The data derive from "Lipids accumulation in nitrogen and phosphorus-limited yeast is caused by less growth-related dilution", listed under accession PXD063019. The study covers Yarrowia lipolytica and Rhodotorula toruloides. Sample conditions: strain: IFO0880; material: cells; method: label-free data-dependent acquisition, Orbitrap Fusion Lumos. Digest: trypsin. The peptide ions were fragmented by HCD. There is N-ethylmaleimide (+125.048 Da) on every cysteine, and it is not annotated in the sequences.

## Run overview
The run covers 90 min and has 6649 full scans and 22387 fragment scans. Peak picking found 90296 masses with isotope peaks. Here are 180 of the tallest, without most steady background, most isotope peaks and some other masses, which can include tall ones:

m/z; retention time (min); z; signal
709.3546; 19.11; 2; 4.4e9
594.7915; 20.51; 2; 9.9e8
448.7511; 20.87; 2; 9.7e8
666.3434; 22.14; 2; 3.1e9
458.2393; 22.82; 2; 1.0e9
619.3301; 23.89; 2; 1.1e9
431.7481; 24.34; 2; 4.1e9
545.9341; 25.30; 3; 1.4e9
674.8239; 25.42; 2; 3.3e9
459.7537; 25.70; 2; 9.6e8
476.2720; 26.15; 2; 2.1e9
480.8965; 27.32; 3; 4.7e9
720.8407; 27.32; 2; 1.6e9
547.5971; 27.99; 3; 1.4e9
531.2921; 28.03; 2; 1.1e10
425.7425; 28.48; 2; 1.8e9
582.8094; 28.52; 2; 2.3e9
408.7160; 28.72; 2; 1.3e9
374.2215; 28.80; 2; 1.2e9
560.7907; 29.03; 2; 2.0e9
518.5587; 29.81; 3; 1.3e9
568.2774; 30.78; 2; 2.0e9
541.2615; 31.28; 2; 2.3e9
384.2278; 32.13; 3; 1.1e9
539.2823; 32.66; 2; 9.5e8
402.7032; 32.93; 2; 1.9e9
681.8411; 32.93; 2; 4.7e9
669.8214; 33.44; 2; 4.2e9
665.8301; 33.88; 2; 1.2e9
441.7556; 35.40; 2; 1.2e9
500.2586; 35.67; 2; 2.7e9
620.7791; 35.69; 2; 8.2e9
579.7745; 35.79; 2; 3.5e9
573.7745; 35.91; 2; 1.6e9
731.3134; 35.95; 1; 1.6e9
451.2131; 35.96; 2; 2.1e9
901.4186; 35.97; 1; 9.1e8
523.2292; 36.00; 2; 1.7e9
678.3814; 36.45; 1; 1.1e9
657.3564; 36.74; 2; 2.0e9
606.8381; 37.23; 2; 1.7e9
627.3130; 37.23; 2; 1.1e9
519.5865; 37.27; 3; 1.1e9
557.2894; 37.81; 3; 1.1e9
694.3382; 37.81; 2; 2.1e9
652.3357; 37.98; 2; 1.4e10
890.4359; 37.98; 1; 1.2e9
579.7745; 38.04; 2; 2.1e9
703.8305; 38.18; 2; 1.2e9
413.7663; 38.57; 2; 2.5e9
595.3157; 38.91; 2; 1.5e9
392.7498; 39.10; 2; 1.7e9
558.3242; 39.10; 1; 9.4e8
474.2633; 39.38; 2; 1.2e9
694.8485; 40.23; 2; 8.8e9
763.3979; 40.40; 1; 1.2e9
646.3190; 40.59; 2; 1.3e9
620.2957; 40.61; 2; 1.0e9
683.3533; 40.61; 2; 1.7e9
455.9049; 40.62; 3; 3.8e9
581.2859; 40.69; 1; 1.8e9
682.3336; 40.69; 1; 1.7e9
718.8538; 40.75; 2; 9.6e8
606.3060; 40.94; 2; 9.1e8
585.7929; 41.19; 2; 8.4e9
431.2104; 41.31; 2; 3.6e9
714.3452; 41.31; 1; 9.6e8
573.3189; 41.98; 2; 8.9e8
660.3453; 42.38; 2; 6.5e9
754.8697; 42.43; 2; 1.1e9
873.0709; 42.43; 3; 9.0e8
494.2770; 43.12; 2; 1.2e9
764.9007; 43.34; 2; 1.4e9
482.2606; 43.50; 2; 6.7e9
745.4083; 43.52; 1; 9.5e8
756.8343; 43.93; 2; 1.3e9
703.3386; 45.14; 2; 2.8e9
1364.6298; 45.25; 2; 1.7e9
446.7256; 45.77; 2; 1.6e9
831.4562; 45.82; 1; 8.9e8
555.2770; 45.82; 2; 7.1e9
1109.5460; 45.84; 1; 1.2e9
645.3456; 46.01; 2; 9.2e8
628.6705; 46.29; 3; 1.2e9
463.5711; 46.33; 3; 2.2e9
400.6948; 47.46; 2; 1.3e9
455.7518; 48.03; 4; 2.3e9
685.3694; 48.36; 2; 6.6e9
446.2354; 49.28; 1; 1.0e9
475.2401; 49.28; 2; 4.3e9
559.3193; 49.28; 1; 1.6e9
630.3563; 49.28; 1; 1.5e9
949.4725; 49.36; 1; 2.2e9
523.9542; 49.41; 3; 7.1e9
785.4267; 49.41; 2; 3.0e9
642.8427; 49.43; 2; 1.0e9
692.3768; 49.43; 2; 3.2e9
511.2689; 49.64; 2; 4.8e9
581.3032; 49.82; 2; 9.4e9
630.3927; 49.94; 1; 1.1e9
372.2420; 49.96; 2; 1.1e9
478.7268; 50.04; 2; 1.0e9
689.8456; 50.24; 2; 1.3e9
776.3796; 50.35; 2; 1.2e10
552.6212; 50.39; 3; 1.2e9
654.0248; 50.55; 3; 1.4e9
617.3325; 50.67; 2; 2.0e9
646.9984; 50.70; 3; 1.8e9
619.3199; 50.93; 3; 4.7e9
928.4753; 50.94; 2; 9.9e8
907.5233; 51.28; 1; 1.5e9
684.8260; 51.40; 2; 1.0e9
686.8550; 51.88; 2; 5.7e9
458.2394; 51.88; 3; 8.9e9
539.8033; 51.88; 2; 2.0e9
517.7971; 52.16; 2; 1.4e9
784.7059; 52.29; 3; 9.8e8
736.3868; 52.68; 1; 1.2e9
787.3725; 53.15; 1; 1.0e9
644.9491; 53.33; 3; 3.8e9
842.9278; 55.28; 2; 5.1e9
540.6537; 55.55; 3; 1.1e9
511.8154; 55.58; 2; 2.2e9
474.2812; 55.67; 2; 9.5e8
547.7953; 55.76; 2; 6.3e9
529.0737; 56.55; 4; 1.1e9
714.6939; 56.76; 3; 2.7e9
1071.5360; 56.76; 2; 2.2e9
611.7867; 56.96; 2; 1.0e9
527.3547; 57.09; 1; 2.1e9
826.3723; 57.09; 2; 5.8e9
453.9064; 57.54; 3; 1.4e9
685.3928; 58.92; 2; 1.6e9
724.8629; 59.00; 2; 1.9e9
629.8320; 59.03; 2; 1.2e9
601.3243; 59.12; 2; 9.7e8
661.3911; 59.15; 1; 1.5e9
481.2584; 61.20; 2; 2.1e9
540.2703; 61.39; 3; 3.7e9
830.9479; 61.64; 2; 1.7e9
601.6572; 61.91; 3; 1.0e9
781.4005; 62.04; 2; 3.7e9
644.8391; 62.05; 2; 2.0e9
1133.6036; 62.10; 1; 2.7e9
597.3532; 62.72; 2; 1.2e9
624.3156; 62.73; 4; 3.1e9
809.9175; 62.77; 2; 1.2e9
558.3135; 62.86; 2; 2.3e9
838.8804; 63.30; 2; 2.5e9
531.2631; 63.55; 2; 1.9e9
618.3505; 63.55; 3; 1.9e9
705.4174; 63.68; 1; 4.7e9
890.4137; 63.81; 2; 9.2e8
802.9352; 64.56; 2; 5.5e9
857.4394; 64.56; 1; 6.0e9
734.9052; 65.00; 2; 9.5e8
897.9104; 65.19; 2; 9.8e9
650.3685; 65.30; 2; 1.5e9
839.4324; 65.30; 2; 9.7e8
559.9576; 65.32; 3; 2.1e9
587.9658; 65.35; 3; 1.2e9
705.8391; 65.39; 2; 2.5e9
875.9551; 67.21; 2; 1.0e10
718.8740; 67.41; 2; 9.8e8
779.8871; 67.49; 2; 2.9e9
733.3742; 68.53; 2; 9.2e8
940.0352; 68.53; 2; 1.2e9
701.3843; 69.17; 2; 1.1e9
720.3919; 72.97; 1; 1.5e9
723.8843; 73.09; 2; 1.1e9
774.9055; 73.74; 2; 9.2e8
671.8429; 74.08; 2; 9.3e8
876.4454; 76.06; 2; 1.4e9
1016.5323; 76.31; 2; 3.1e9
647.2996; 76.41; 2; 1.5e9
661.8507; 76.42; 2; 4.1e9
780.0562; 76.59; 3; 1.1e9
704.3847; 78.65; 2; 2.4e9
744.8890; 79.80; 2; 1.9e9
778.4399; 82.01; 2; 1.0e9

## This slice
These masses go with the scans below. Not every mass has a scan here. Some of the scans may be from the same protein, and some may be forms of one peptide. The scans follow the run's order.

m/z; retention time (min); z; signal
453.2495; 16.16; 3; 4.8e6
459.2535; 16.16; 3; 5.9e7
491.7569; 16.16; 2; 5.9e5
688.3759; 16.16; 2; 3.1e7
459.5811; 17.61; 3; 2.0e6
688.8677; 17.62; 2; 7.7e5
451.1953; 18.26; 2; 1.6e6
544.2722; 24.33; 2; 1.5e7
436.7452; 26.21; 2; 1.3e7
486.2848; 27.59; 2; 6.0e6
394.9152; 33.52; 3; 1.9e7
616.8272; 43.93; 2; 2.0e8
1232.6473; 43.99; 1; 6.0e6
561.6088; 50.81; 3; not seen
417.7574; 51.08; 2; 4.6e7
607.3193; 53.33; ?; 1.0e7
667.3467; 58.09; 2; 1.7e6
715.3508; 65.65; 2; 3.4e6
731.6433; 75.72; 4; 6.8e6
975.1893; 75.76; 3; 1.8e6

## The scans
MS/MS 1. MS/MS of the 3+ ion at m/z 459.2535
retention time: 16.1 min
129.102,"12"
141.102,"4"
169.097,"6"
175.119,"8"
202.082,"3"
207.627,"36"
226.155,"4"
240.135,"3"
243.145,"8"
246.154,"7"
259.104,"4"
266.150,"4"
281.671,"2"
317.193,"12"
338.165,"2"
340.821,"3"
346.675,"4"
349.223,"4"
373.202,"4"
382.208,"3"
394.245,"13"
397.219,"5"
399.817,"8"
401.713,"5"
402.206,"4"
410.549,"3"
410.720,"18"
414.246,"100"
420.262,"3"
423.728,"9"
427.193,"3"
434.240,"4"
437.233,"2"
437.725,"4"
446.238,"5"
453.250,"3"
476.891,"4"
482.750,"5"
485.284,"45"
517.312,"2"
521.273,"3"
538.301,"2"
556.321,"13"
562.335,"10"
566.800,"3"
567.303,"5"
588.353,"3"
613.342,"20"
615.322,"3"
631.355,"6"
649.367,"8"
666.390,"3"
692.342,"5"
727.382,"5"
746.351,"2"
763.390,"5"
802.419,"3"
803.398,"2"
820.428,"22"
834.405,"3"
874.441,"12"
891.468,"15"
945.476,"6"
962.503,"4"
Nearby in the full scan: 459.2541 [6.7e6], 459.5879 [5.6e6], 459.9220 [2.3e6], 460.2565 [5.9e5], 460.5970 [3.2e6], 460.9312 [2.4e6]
Putative IDs:
1) KPPAPASNGAAPAAR (99%)
Fragment matches:
141.102,internal-PA-CO
169.097,internal-PA
175.119,y1
202.082,internal-SN
207.627,y4++
226.155,b2
240.135,internal-APA
243.145,y5++
246.154,y2
259.104,internal-SNG
266.150,internal-PPA
281.671,b6++
317.193,y3
373.202,b8-H2O++
382.208,b8++
394.245,b4
397.219,y4-NH3
401.713,b9-H2O++
402.206,b9-NH3++
410.720,b9++
414.246,y4
427.193,internal-PASNG
434.240,internal-PPAPA
437.233,b10-H2O++
437.725,b10-NH3++
446.238,b10++
453.250,parent-H2O+++
482.750,y11-H2O++
485.284,y5
521.273,b12-H2O++
556.321,y6
562.335,b6
566.800,y13-H2O++
613.342,y7
615.322,y14-H2O++
631.355,b7-H2O
649.367,b7
727.382,y8
802.419,b9-H2O
803.398,b9-NH3
820.428,b9
874.441,b10-NH3
891.468,b10
945.476,b11-NH3
962.503,b11

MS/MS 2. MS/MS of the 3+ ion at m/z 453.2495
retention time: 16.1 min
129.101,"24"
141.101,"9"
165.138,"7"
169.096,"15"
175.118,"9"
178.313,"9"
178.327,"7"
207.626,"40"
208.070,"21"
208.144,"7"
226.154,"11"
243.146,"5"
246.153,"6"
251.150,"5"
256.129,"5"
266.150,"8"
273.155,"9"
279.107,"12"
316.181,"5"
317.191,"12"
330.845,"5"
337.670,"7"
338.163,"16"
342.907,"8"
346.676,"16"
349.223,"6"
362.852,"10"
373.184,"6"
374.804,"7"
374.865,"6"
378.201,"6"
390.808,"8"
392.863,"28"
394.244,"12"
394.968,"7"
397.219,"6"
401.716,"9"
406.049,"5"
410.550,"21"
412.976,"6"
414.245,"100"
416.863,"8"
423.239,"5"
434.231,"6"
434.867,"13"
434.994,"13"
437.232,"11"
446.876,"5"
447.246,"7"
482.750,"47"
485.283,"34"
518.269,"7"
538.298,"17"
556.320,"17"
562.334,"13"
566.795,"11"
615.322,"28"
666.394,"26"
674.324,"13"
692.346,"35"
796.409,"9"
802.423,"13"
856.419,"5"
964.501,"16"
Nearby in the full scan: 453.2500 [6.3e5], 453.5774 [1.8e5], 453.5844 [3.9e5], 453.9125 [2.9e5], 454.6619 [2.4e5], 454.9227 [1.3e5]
Against scan 1, this peptide measures about 18.01 Da lighter. Recurring here: that scan's y1, y2, y3, y4, y4++, y5, y5++ and y6. Moved by the same mass, divided by the ion's charge: that scan's b9 to 802.423, b9++ to 401.716, b10++ to 437.232.
Putative IDs:
1) KPPAPAS(-18.01)NGAAPAAR (80%)
Fragment matches:
141.101,internal-PA-CO
169.096,internal-PA
175.118,y1
207.626,y4++
208.144,b2-H2O
226.154,b2
243.146,y5++
246.153,y2
266.150,internal-PPA
273.155,b6-NH3++
316.181,b7++
317.191,y3
378.201,y13+++
394.244,b4
397.219,y4-NH3
401.716,b9++
410.550,y14+++
414.245,y4
434.231,y10++
437.232,b10++
447.246,parent-H2O+++
482.750,y11++
485.283,y5
518.269,y12++
556.320,y6
562.334,b6
566.795,y13++
615.322,y14++
796.409,y9
802.423,b9
856.419,b10-NH3
964.501,y11

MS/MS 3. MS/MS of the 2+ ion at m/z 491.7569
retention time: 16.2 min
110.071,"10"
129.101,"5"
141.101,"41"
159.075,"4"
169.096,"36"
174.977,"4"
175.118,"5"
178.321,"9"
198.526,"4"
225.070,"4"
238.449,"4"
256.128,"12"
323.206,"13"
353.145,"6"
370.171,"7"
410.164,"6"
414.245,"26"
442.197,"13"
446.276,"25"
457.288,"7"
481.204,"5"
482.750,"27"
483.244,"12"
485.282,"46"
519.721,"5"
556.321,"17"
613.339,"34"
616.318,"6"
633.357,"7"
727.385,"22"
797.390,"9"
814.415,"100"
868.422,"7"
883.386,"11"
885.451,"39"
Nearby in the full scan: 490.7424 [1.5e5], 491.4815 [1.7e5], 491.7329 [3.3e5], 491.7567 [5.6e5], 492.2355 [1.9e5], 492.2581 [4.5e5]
Compared with scan 1, this peptide measures about 393.24 Da lighter. The two peak together, so the shorter may have broken off the longer in the ion source. Shared peaks include scan 1's y1, y4, y5, y6, y7 and y8. Shifted by that mass: scan 1's b6 to 169.096 (b2 here), b7 to 256.128 (b3 here).
Putative IDs:
1) PASNGAAPAAR (99%)
Fragment matches:
141.101,a2
159.075,internal-AS
169.096,b2
175.118,y1
256.128,b3
353.145,b4-NH3
370.171,b4
410.164,b5-NH3
414.245,y4
481.204,b6-NH3
482.750,parent-H2O++
483.244,parent-NH3++
485.282,y5
556.321,y6
613.339,y7
727.385,y8
797.390,y9-NH3
814.415,y9
868.422,y10-NH3
885.451,y10

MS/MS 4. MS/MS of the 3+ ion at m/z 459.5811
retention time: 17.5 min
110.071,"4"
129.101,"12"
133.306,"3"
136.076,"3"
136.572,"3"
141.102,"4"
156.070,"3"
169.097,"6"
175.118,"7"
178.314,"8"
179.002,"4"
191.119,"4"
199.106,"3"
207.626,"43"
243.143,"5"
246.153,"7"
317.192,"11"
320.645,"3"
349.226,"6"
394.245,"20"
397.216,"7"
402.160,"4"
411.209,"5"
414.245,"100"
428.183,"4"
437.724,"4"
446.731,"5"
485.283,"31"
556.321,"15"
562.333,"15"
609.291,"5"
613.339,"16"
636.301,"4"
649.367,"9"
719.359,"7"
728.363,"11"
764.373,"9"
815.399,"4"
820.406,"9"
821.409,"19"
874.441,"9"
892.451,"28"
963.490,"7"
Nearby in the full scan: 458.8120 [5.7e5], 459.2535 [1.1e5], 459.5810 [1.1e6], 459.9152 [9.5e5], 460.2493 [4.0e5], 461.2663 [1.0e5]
Compared with scan 1, the neutral mass is about 0.98 Da heavier. Recurring here: that scan's y2, y3, y4, y4++, y5, y5++, y6 and y7. Moved by the same mass, divided by the ion's charge: that scan's b9 to 821.409, b9++ to 411.209, b10 to 892.451, b10++ to 446.731, b11 to 963.490.
Putative IDs:
1) KPPAPASN(+0.98)GAAPAAR (99%)
Fragment matches:
141.102,internal-PA-CO
169.097,internal-PA
175.118,y1
207.626,y4++
243.143,y5++
246.153,y2
317.192,y3
394.245,b4
397.216,y4-NH3
411.209,b9++
414.245,y4
437.724,b10-H2O++
446.731,b10++
485.283,y5
556.321,y6
562.333,b6
613.339,y7
649.367,b7
728.363,y8
815.399,y9
821.409,b9
874.441,b10-H2O
892.451,b10
963.490,b11

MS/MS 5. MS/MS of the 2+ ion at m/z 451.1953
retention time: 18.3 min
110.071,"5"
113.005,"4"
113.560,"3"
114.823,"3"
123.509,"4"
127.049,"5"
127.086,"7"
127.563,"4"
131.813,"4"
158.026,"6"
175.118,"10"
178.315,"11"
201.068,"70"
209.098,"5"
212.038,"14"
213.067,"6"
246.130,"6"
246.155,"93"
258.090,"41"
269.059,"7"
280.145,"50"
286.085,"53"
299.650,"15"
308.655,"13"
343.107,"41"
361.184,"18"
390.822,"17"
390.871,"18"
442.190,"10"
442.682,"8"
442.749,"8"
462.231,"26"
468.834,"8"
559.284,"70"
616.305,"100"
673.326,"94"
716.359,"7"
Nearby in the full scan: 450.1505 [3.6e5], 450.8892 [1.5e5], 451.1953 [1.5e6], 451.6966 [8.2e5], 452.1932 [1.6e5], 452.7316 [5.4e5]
Putative IDs:
1) CGGPTDAR (99%)
Fragment matches:
175.118,y1
201.068,a1
246.155,y2
258.090,a2
280.145,y5++
286.085,b2
299.650,y6-H2O++
308.655,y6++
343.107,b3
361.184,y3
442.190,parent-H2O++
442.682,parent-NH3++
462.231,y4
559.284,y5
616.305,y6
673.326,y7

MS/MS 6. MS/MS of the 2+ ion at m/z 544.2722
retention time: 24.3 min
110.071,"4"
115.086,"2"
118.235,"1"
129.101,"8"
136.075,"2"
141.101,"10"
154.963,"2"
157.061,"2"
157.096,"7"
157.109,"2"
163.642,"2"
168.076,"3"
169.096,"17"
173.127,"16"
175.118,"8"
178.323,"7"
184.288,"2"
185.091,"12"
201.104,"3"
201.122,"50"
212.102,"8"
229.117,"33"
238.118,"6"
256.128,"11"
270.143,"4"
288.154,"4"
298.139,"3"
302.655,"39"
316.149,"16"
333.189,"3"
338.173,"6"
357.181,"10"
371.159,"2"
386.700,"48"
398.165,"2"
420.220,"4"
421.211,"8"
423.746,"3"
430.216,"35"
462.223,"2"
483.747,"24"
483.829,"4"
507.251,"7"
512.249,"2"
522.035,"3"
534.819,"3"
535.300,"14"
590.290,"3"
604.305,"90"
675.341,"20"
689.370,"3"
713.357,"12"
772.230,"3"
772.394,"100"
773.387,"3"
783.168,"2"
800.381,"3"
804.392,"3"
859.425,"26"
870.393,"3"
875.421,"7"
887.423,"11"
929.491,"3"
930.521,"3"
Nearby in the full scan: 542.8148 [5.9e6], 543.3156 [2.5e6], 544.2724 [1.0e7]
Putative IDs:
1) DLSPAPSGSTR (99%)
Fragment matches:
141.101,internal-PA-CO
157.096,internal-SP-CO
157.109,y1-H2O
169.096,internal-PA
175.118,y1
185.091,internal-SP
201.122,a2
229.117,b2
238.118,internal-SPA-H2O
256.128,internal-SPA
288.154,a3
298.139,b3-H2O
302.655,y6++
316.149,b3
338.173,y7++
386.700,y8++
420.220,y4
421.211,y9-H2O++
430.216,y9++
507.251,y5
604.305,y6
675.341,y7
772.394,y8
859.425,y9

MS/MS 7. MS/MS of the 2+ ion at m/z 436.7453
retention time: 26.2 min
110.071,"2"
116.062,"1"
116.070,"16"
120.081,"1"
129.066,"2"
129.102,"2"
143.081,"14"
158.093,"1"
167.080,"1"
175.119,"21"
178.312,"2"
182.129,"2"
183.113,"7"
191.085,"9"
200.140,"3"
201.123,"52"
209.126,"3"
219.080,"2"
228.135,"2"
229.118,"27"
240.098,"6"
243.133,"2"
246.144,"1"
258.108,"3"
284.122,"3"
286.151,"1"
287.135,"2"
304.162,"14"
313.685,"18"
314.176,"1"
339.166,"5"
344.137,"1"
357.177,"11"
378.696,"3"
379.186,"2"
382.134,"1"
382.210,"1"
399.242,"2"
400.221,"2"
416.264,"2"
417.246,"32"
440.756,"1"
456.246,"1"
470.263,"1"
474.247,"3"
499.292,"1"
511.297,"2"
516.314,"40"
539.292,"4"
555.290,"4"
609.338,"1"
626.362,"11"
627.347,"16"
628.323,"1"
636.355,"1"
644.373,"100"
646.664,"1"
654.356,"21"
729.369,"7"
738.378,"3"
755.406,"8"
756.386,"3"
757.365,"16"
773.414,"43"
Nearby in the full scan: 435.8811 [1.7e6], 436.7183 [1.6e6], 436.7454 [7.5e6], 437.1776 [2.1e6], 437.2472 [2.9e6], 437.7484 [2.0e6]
Putative IDs:
1) VEQVLER (95%)
Fragment matches:
158.093,y1-NH3
175.119,y1
200.140,internal-QV-CO
201.123,a2
228.135,internal-QV
229.118,b2
240.098,internal-EQ-H2O
243.133,internal-LE
258.108,internal-EQ
286.151,y2-H2O
287.135,y2-NH3
304.162,y2
313.685,y5-H2O++
314.176,y5-NH3++
339.166,b3-H2O
357.177,b3
378.696,y6-NH3++
400.221,y3-NH3
417.246,y3
456.246,b4
470.263,internal-EQVL
499.292,y4-NH3
516.314,y4
626.362,y5-H2O
627.347,y5-NH3
644.373,y5
755.406,y6-H2O
756.386,y6-NH3
773.414,y6
Probable second peptide in the scan: SMVRPGEP, 2+, precursor 436.72. Ions: y1 116.070, b2 219.080, b4 474.247, y5 555.290, b6 628.323, y6 654.356, b7 757.365

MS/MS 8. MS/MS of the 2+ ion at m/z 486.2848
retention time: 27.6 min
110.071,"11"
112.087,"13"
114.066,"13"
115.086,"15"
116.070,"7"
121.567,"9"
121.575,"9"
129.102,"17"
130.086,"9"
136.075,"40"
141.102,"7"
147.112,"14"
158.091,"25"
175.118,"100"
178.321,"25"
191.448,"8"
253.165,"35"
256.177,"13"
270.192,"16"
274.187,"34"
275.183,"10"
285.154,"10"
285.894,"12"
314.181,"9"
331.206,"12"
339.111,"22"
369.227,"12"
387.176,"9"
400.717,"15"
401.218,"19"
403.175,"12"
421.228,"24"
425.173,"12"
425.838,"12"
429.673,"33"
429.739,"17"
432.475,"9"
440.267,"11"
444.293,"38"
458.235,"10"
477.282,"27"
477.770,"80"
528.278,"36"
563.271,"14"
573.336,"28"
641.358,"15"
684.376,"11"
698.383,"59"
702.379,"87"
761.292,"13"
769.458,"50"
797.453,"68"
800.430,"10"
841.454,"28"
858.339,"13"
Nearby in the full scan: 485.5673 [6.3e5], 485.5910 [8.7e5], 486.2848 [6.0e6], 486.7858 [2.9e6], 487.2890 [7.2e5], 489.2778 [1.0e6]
Putative IDs:
1) LREELGVR (99%)
Fragment matches:
112.087,immonium R-NH3
158.091,y1-NH3
175.118,y1
253.165,b2-NH3
256.177,y2-H2O
270.192,b2
274.187,y2
314.181,y3-NH3
331.206,y3
421.228,y7-NH3++
429.739,y7++
444.293,y4
477.282,parent-H2O++
477.770,parent-NH3++
528.278,b4
573.336,y5
641.358,b5
698.383,b6
702.379,y6
769.458,a7
797.453,b7
841.454,y7-NH3

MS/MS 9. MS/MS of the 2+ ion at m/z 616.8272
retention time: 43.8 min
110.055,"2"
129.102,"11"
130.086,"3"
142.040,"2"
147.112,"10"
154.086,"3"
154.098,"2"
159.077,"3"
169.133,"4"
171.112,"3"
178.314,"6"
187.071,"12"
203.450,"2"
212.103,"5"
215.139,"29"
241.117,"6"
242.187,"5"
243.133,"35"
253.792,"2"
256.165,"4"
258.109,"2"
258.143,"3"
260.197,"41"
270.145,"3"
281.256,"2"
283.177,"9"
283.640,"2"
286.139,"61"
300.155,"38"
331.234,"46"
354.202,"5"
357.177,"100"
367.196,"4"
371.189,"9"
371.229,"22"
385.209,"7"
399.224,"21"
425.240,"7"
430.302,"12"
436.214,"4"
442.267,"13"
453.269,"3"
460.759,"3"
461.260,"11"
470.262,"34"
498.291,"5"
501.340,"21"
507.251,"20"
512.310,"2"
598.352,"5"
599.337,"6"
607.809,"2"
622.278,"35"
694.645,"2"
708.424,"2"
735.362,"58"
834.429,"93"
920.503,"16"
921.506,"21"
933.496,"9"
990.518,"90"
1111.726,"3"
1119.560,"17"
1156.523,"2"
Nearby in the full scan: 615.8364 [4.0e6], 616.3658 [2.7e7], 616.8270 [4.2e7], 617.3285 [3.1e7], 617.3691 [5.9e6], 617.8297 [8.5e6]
Putative IDs:
1) IEGVVIDASSSR (99%)
Fragment matches:
159.077,internal-AS
187.071,internal-EG
215.139,a2
243.133,b2
256.165,internal-GVV
286.139,internal-EGV
300.155,b3
371.229,a4
385.209,internal-EGVV
399.224,b4
436.214,y4
498.291,b5
507.251,y5
622.278,y6
735.362,y7
834.429,y8
933.496,y9
990.518,y10
1119.560,y11

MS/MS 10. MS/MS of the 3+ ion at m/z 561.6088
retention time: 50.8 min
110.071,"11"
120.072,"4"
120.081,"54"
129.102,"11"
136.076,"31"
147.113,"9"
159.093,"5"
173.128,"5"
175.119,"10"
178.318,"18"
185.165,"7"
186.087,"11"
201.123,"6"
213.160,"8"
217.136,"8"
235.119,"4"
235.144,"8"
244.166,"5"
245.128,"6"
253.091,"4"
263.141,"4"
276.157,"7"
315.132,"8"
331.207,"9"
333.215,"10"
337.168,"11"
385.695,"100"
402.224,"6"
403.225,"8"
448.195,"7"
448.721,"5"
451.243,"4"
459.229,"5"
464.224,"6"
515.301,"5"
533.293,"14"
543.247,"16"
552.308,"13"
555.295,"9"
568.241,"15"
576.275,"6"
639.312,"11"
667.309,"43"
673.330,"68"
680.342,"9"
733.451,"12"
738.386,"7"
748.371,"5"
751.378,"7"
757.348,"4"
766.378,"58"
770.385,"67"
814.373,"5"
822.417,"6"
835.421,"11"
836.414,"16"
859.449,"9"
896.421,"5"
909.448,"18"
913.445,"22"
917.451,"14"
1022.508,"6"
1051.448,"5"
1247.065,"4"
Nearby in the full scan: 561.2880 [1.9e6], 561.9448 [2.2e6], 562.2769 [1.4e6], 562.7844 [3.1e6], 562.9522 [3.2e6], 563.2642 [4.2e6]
Putative IDs:
1) DHSVEVVFPPSEQGR (99%)
Fragment matches:
110.071,immonium H
120.081,immonium F
175.119,y1
186.087,internal-QG
245.128,y4++
253.091,b2
315.132,internal-EQG
337.168,y6++
385.695,y7++
459.229,y8++
568.241,b5
576.275,y5
639.312,a6
667.309,b6
673.330,y6
738.386,a7
748.371,b7-H2O
766.378,b7
770.385,y7
913.445,b8
917.451,y8

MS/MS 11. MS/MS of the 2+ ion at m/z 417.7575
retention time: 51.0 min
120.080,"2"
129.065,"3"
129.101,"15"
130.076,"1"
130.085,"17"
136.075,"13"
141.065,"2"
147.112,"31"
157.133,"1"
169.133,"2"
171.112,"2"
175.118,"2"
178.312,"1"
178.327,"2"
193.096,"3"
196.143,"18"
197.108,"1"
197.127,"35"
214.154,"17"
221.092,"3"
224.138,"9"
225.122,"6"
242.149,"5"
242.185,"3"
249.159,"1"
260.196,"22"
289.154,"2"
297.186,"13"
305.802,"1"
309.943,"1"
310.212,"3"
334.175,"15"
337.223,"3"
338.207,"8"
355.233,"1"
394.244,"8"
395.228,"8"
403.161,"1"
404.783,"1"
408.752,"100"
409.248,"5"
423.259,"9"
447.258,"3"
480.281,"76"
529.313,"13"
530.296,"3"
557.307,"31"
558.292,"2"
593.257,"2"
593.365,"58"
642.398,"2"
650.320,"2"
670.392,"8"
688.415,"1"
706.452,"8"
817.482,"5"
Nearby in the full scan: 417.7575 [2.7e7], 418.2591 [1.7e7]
Putative IDs:
1) QLLGYIK (99%)
Fragment matches:
129.101,y1-H2O
130.085,y1-NH3
136.075,immonium Y
147.112,y1
171.112,internal-LG
193.096,internal-GY-CO
214.154,a2
221.092,internal-GY
224.138,b2-H2O
225.122,b2-NH3
242.149,b2
242.185,y2-H2O
260.196,y2
297.186,y5++
334.175,internal-LGY
337.223,b3-H2O
338.207,b3-NH3
355.233,b3
394.244,b4-H2O
395.228,b4-NH3
408.752,parent-H2O++
409.248,parent-NH3++
423.259,y3
447.258,internal-LLGY
480.281,y4
557.307,b5-H2O
558.292,b5-NH3
593.365,y5
670.392,b6-H2O
706.452,y6

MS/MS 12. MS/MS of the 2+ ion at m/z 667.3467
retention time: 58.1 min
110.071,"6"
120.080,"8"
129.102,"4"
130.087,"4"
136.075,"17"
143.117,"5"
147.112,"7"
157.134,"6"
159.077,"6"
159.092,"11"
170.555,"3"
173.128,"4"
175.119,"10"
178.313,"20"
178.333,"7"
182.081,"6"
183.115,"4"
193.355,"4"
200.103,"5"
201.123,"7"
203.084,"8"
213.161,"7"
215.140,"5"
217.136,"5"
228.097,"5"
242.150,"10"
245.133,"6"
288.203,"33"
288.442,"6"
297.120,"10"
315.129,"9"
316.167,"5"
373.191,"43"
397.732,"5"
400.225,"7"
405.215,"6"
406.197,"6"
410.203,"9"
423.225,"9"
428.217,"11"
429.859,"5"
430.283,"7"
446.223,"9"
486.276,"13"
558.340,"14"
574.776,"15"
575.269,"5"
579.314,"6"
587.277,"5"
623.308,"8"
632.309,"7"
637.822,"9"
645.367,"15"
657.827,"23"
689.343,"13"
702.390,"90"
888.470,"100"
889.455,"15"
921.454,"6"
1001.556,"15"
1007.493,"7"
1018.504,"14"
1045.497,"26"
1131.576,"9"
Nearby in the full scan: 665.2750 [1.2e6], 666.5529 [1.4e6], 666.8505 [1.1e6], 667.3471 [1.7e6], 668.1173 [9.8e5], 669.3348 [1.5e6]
Putative IDs:
1) ASSSLWGSGAAALR (99%)
Fragment matches:
159.077,b2
159.092,immonium W
173.128,internal-SL-CO
175.119,y1
183.115,internal-SL-H2O
200.103,internal-GAA
201.123,internal-SL
228.097,b3-H2O
288.203,y2
315.129,b4-H2O
428.217,b5-H2O
430.283,y4
446.223,b5
558.340,y6
579.314,y12-H2O++
623.308,y13-NH3++
632.309,b6
645.367,y7
702.390,y8
888.470,y9
1001.556,y10

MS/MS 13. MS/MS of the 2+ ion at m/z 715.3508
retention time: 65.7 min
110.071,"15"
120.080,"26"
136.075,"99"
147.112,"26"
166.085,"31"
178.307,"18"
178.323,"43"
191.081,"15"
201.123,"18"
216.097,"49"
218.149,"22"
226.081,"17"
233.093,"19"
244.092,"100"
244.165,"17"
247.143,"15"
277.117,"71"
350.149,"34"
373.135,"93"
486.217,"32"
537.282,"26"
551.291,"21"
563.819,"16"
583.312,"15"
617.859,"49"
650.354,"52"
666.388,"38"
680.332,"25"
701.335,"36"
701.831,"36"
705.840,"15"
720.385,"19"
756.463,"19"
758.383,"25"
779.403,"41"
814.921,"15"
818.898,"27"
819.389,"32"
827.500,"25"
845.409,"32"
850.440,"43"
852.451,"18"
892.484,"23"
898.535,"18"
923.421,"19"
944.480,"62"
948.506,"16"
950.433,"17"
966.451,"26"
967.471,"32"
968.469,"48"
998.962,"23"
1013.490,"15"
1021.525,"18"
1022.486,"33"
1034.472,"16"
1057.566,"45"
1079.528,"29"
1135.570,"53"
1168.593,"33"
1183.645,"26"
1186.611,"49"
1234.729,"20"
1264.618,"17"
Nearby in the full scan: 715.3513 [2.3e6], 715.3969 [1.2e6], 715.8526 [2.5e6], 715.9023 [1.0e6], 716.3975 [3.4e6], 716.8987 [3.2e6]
Putative IDs:
1) NEEIVNSHVIEF (99%)
Fragment matches:
110.071,immonium H
120.080,immonium F
166.085,y1
216.097,a2
226.081,b2-H2O
244.092,b2
277.117,y2-H2O
373.135,b3
486.217,b4
845.409,y7
923.421,b8
944.480,y8
1022.486,b9
1057.566,y9
1135.570,b10
1168.593,y10-H2O
1186.611,y10
1264.618,b11

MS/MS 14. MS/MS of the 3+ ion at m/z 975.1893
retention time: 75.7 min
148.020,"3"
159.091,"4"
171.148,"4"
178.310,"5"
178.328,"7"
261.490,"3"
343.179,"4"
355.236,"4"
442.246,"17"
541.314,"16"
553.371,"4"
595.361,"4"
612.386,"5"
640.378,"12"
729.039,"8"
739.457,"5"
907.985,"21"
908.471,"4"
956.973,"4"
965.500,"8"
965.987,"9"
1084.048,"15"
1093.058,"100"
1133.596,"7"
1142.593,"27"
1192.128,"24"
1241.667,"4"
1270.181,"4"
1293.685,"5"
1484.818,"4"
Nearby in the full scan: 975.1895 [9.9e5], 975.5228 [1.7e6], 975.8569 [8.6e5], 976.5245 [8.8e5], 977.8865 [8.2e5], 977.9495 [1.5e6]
Putative IDs:
1) VVWGVVVPSAN(+0.98)HATVIGHGAQALQDLQR (85%)
Fragment matches:
159.091,immonium W
171.148,a2
343.179,internal-VWG
355.236,internal-GVVV
442.246,b4
541.314,b5
612.386,a6
640.378,b6
739.457,b7
907.985,y17++
956.973,y18-NH3++
965.500,y18++
1084.048,y21-H2O++
1093.058,y21++
1133.596,y22-H2O++
1142.593,y22++
1192.128,y23++
1241.667,y24++
1270.181,y25++
1293.685,y12

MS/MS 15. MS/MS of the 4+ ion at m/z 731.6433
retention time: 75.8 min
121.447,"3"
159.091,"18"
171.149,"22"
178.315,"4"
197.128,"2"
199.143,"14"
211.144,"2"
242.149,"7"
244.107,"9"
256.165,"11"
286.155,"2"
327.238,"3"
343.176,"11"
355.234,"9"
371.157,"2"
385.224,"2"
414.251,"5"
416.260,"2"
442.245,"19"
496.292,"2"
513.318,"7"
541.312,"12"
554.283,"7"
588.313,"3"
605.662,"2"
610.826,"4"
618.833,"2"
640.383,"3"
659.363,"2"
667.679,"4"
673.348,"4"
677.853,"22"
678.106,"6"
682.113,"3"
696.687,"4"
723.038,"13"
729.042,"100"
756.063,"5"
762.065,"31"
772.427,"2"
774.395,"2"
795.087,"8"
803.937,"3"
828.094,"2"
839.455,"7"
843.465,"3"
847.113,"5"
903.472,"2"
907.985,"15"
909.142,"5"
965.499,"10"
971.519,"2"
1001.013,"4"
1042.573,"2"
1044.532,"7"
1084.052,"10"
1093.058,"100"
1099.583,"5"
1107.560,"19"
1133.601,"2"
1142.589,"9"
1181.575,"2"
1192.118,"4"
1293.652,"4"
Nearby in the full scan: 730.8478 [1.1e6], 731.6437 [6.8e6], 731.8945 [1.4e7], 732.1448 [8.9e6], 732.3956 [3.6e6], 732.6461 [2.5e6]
The same neutral mass as scan 14, in a different charge state and at about the same time. Recurring here: scan 14's b4, b5, b6, y17++, y18++, y21++, y22++ and y23++.
Putative IDs:
1) VVWGVVVPSAN(+0.98)HATVIGHGAQALQDLQR (98%)
Fragment matches:
159.091,immonium W
171.149,a2
197.128,internal-VP
199.143,b2
242.149,internal-LQ
244.107,internal-WG
256.165,internal-GVV
286.155,y2-NH3
343.176,internal-VWG
355.234,internal-GVVV
371.157,internal-PSAN(+0.98)
385.224,b3
414.251,a4
416.260,y3
442.245,b4
513.318,a5
541.312,b5
605.662,y17+++
618.833,y11++
640.383,b6
667.679,y19+++
682.113,y26++++
696.687,y20+++
729.042,y21+++
762.065,y22+++
772.427,y6
795.087,y23+++
803.937,y15++
839.455,y16++
843.465,y7
847.113,y25+++
907.985,y17++
909.142,y26+++
965.499,y18++
971.519,y8
1001.013,y19++
1042.573,y9
1044.532,y20++
1084.052,y21-H2O++
1093.058,y21++
1099.583,y10
1133.601,y22-H2O++
1142.589,y22++
1192.118,y23++
1293.652,y12

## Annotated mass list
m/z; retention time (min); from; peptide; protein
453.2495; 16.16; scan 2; KPPAPAS(-18.01)NGAAPAAR (uncertain); K Homology domain-containing protein (A0A2T0ADL2), if the peptide is right
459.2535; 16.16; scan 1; KPPAPASNGAAPAAR; K Homology domain-containing protein (A0A2T0ADL2)
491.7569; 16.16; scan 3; PASNGAAPAAR; K Homology domain-containing protein (A0A2T0ADL2)
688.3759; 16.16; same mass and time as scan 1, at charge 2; KPPAPASNGAAPAAR; K Homology domain-containing protein (A0A2T0ADL2)
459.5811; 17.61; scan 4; KPPAPASN(+0.98)GAAPAAR; K Homology domain-containing protein (A0A2T0ADL2)
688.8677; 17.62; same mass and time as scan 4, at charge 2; KPPAPASN(+0.98)GAAPAAR; K Homology domain-containing protein (A0A2T0ADL2)
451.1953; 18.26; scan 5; CGGPTDAR; K Homology domain-containing protein (A0A2T0ADL2)
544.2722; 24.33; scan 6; DLSPAPSGSTR; K Homology domain-containing protein (A0A2T0ADL2)
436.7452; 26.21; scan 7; VEQVLER; K Homology domain-containing protein (A0A2T0ADL2)
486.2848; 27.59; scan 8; LREELGVR; K Homology domain-containing protein (A0A2T0ADL2)
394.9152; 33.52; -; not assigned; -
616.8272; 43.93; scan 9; IEGVVIDASSSR; K Homology domain-containing protein (A0A2T0ADL2)
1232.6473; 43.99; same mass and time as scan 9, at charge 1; IEGVVIDASSSR; K Homology domain-containing protein (A0A2T0ADL2)
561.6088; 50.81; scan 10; DHSVEVVFPPSEQGR; K Homology domain-containing protein (A0A2T0ADL2)
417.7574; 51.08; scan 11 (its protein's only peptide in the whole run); QLLGYIK; BY PROTMAP: gi|472586778|gb|EMS24297.1| U3 small nucleolar RNA-associated protein 13 [Rhodosporidium toruloides NP11] gi|647398191|emb|CDR41850.1| RHTO0S06e07074g1_1 [Rhodosporidium toruloides] (A0A0K3CG26) (rests on one peptide)
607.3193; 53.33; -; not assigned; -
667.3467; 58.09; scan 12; ASSSLWGSGAAALR; K Homology domain-containing protein (A0A2T0ADL2)
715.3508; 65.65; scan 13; NEEIVNSHVIEF; K Homology domain-containing protein (A0A2T0ADL2)
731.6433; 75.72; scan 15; VVWGVVVPSAN(+0.98)HATVIGHGAQALQDLQR; K Homology domain-containing protein (A0A2T0ADL2)
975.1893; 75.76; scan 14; VVWGVVVPSAN(+0.98)HATVIGHGAQALQDLQR; K Homology domain-containing protein (A0A2T0ADL2)

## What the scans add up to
- Scans 1, 3, 4, 5, 6, 7, 8, 9, 10, 12, 13, 14 and 15: 11 peptides of K Homology domain-containing protein (AAT19DRAFT_13109, A0A2T0ADL2). These scans cover residues 91-104, 118-128, 189-200, 340-346, 607-621, 731-742, 763-770, 1005-1012, 1057-1084 and 1201-1215 of its 1363 residues. Scan 2 may belong here too.